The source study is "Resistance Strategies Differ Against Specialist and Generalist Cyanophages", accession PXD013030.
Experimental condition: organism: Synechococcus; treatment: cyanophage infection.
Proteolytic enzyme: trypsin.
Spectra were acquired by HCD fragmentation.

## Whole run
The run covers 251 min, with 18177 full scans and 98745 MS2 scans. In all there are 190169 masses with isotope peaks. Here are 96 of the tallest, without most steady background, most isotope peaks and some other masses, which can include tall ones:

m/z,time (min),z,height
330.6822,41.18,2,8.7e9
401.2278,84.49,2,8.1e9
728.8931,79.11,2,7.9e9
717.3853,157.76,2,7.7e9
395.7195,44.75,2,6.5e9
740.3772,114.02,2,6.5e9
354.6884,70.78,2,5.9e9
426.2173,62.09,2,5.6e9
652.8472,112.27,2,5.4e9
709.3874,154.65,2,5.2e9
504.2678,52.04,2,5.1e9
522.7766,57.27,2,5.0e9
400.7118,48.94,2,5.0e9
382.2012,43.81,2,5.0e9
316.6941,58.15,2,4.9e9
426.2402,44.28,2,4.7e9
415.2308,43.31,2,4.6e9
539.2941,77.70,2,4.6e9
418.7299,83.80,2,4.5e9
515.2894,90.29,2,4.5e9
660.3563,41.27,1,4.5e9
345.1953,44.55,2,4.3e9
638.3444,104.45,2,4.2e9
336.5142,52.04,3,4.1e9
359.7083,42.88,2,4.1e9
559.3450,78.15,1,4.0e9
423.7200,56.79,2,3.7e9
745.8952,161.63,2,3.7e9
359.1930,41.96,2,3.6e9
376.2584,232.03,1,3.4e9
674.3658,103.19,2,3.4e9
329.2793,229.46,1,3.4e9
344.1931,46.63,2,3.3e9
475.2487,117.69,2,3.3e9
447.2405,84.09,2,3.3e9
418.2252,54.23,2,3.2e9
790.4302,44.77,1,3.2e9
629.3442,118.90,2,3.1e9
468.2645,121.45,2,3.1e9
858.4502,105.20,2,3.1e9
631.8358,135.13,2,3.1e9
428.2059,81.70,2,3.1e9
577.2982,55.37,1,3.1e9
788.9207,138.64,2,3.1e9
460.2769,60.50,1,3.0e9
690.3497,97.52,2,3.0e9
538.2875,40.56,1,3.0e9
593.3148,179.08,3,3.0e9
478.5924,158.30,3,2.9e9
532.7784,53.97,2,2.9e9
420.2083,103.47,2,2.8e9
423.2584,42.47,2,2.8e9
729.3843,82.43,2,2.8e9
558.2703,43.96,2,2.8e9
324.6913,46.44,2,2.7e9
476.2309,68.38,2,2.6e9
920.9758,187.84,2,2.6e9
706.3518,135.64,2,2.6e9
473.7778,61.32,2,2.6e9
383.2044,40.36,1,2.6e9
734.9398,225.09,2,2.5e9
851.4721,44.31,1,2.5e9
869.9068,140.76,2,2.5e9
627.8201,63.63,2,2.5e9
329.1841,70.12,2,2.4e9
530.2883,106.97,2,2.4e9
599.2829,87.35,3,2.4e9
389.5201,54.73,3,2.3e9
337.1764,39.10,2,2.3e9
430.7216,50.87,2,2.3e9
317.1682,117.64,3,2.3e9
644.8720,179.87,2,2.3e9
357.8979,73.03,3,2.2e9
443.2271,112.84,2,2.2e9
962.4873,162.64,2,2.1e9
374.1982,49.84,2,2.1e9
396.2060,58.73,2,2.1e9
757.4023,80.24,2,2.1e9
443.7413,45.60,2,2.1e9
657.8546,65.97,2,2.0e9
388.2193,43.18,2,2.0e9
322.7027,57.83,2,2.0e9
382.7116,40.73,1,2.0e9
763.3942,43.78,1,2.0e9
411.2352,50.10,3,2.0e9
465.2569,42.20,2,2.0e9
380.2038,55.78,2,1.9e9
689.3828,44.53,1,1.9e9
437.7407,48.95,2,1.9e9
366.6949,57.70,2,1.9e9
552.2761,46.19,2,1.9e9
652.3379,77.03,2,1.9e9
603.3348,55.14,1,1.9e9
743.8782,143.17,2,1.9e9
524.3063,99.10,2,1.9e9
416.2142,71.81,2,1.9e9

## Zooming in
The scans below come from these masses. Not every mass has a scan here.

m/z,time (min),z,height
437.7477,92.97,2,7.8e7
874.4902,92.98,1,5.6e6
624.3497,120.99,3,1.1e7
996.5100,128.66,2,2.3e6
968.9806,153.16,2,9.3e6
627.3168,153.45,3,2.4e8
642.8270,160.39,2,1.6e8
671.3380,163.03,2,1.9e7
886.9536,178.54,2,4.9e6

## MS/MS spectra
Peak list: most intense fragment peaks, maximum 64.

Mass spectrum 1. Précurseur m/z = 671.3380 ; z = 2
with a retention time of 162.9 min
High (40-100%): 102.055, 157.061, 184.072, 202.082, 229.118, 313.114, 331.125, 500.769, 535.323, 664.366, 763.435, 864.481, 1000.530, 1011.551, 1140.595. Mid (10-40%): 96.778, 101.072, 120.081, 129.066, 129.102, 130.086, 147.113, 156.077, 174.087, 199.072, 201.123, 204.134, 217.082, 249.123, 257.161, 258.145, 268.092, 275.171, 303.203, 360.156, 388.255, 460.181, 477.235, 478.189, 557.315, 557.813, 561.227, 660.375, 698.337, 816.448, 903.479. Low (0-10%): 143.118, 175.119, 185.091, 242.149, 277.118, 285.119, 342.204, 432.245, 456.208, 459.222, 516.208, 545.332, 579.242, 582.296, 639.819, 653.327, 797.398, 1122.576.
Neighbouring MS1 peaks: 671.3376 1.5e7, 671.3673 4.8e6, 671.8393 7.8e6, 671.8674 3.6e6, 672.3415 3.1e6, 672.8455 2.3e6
Proposed peptide: [+57.0215]-GSEFTVEFLQK
Confidence: 0.75
Fragment annotation:
ion	m/z
Q immonium	101.07
E immonium	102.06
F immonium	120.08
y1-H2O	129.10
y1-NH3	130.09
y1	147.11
a2	174.09
b2-H2O	184.07
int SE-H2O	199.07
int TV	201.12
b2	202.08
int SE	217.08
int VE	229.12
int LQ	242.15
int FT	249.12
y2-H2O	257.16
y2-NH3	258.15
y2	275.17
int EF	277.12
b3-H2O	313.11
b3	331.13
y3	388.26
b4-H2O	460.18
int EFTV	477.24
b4	478.19
y4	535.32
b5-H2O	561.23
b5	579.24
y5	664.37
y6	763.44
y7	864.48
y8	1011.55
y9-H2O	1122.58
y9	1140.60

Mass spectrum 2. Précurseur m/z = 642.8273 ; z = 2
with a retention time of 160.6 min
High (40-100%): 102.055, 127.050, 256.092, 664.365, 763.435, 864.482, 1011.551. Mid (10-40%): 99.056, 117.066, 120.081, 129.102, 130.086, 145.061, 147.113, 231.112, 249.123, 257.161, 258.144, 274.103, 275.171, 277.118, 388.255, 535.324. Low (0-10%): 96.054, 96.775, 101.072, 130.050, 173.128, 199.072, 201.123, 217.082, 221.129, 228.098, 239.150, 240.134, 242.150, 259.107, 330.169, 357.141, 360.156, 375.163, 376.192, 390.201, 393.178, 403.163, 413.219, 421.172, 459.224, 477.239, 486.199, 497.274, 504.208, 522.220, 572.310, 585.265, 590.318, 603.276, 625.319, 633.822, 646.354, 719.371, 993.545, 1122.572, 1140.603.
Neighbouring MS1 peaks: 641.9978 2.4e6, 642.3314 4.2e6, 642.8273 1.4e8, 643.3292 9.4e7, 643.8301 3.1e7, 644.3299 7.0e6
Proposed peptide: GSEFTVEFLQK
Confidence: 0.99
Fragment annotation:
ion	m/z
Q immonium	101.07
E immonium	102.06
a2	117.07
F immonium	120.08
b2-H2O	127.05
y1-H2O	129.10
y1-NH3	130.09
b2	145.06
y1	147.11
int TV-CO	173.13
int SE-H2O	199.07
int TV	201.12
int SE	217.08
int FT-CO	221.13
int FT-H2O	231.11
int LQ	242.15
int FT	249.12
b3-H2O	256.09
y2-H2O	257.16
y2-NH3	258.14
int EF-H2O	259.11
b3	274.10
y2	275.17
int EF	277.12
y3	388.26
int EFL	390.20
a4	393.18
b4-H2O	403.16
b4	421.17
y8-H2O++	497.27
b5-H2O	504.21
b5	522.22
y4	535.32
b6-H2O	603.28
precursor-H2O++	633.82
y5-H2O	646.35
y5	664.37
y6	763.44
y7	864.48
y8-H2O	993.55
y8	1011.55
y9	1140.60

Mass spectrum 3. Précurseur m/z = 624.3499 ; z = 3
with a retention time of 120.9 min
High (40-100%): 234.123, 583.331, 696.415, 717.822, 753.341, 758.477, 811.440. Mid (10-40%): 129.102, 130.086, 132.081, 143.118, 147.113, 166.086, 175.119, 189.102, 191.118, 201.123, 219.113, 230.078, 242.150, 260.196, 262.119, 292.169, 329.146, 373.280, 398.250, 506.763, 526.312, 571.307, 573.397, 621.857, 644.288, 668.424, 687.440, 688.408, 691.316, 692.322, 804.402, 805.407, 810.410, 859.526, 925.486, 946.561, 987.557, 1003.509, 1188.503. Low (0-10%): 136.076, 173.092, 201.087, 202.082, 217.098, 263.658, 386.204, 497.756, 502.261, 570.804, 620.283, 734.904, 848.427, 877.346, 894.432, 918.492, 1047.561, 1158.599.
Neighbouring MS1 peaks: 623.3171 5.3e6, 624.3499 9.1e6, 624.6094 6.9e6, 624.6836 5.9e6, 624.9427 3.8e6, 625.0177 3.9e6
Proposed peptide: RLQQGIDNSTANSILIK
Confidence: 0.99
Fragment annotation:
ion	m/z
y1-H2O	129.10
y1-NH3	130.09
y1	147.11
b3-NH3++	191.12
y2	260.20
b4++	263.66
b5++	292.17
y3	373.28
int ANSI	386.20
b3	398.25
b9-H2O++	497.76
b9++	506.76
b4	526.31
y5	573.40
b5	583.33
a6	668.42
y6	687.44
b6	696.42
y7	758.48
b7	811.44
y8	859.53
b8	925.49
y9	946.56
y11-NH3	1158.60

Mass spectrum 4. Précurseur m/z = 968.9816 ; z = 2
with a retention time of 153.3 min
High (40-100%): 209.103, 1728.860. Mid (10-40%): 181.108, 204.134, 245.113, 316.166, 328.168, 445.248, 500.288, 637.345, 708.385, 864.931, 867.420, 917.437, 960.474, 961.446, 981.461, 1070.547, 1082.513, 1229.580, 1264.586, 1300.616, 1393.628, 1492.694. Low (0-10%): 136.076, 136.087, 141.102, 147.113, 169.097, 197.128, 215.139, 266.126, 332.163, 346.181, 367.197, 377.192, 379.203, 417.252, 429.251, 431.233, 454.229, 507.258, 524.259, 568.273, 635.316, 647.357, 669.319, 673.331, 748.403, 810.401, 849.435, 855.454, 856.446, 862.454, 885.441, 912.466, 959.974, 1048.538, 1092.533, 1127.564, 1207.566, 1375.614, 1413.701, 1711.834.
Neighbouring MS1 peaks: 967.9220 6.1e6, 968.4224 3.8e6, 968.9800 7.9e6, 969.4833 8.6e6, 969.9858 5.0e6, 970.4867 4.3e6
Proposed peptide: unidentified

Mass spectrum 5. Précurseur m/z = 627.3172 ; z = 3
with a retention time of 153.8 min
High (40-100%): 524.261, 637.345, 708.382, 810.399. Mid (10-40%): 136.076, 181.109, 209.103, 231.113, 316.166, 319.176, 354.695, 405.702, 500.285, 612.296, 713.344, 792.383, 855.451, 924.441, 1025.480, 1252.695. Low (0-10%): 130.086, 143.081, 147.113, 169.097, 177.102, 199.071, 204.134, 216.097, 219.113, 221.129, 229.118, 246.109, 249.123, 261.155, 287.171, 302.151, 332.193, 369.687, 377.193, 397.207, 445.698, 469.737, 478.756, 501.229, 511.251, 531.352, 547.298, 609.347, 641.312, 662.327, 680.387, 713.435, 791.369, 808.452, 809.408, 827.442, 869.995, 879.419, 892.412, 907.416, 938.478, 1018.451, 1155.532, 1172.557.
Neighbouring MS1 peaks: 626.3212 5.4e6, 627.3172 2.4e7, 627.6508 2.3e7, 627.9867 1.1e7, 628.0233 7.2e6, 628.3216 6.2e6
Proposed peptide: HAPAFLAFTNPTTNSYK
Confidence: 0.99
Fragment annotation:
ion	m/z
y1-NH3	130.09
Y immonium	136.08
y1	147.11
int AP	169.10
a2	181.11
b2	209.10
int TN	216.10
int AF	219.11
int FT-CO	221.13
int FT-H2O	231.11
int FT	249.12
int PAF	316.17
b6++	319.18
b7++	354.70
b4	377.19
y3	397.21
y7++	405.70
b9++	478.76
int PAFLA	500.29
int PTTNS	501.23
y4	511.25
b5	524.26
a6	609.35
y5	612.30
b6	637.35
a7	680.39
b7	708.38
y6	713.34
y7-H2O	792.38
y7	810.40
b8	855.45
y8-NH3	907.42
y8	924.44
b9-H2O	938.48
y9	1025.48
y10-NH3	1155.53
y10	1172.56

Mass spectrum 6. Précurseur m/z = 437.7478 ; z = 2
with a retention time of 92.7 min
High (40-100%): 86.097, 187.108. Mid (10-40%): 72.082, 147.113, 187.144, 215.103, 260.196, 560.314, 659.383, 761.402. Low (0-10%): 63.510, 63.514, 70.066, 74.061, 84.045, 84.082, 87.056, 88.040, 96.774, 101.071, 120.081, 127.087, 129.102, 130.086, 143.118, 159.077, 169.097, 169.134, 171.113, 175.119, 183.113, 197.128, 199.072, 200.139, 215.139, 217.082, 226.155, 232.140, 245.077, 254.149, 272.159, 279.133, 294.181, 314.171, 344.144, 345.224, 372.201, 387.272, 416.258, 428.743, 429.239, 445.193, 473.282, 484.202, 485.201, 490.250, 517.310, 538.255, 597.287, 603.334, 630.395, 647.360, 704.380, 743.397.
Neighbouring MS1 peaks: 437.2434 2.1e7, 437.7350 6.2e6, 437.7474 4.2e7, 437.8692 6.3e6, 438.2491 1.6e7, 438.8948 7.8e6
Proposed peptide: LGTIDDIK
Confidence: 0.99
Fragment annotation:
ion	m/z
T immonium	74.06
K-NH3 immonium	84.08
L/I immonium	86.10
D immonium	88.04
y1-H2O	129.10
y1-NH3	130.09
a2	143.12
y1	147.11
int GT	159.08
b2	171.11
int TI-CO	187.14
int TI-H2O	197.13
int TI	215.14
b3-H2O	254.15
y2	260.20
b3	272.16
int IDD	344.14
y7-H2O++	372.20
precursor-H2O++	428.74
precursor-NH3++	429.24
int TIDD	445.19
y4	490.25
b6-H2O	597.29
y5	603.33
y6	704.38
y7-H2O	743.40
y7	761.40

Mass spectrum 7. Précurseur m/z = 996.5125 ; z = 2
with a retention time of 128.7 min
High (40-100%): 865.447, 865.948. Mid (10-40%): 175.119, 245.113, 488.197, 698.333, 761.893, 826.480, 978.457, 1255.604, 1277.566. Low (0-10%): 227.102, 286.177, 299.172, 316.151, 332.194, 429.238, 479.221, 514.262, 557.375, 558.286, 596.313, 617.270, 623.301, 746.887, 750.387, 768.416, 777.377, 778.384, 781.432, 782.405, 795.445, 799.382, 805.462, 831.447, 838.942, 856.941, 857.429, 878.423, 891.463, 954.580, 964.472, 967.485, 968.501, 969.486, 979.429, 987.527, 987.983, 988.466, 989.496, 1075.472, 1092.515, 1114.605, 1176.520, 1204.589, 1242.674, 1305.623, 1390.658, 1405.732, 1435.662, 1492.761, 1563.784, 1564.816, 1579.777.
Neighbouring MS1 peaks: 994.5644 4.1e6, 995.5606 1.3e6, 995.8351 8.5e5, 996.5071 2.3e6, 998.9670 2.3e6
Proposed peptide: VTDIASYQC[+57.0215]KPGDVVAIR
Confidence: 0.99
Fragment annotation:
ion	m/z
y1	175.12
b3	316.15
b4	429.24
y5	557.38
b11-H2O++	623.30
y13++	746.89
y14++	782.41
y8	826.48
y15++	838.94
b8	878.42
y9	954.58
precursor-H2O++	987.53
precursor-NH3++	987.98
y10	1114.61
y11	1242.67
y12	1405.73
b13	1435.66
y13	1492.76
y14	1563.78

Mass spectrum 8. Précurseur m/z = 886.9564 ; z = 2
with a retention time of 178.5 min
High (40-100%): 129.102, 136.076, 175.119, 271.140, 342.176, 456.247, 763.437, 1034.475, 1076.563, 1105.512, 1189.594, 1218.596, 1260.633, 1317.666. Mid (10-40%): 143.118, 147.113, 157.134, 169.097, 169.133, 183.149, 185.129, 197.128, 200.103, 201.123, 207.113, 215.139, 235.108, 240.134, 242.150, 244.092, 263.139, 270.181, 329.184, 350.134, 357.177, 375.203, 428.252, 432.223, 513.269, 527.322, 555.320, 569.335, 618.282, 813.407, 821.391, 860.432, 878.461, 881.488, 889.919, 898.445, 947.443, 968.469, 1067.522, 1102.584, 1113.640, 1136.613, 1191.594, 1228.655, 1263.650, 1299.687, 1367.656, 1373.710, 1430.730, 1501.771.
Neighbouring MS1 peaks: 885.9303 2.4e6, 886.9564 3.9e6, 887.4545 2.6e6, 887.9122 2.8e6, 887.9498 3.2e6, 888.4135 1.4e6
Proposed peptide: VN[+0.9840]AGLVLASSELADEGAR
Confidence: 0.85
Fragment annotation:
ion	m/z
y1	175.12
int AGL	242.15
int N[+0.9840]AG	244.09
int GLV	270.18
int N[+0.9840]AGL	357.18
a5	428.25
y4	432.22
b5	456.25
y6	618.28
y9	947.44
y10	1034.48
y11	1105.51
y12	1218.60
y13	1317.67

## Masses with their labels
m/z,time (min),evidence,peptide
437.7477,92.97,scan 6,LGTIDDIK
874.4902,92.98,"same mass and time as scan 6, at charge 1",LGTIDDIK
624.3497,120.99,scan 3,RLQQGIDNSTANSILIK
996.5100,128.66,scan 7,VTDIASYQC[+57.0215]KPGDVVAIR
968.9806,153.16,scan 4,unknown
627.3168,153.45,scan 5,HAPAFLAFTNPTTNSYK
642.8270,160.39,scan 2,GSEFTVEFLQK
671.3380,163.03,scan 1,[+57.0215]-GSEFTVEFLQK (uncertain)
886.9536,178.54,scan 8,VN[+0.9840]AGLVLASSELADEGAR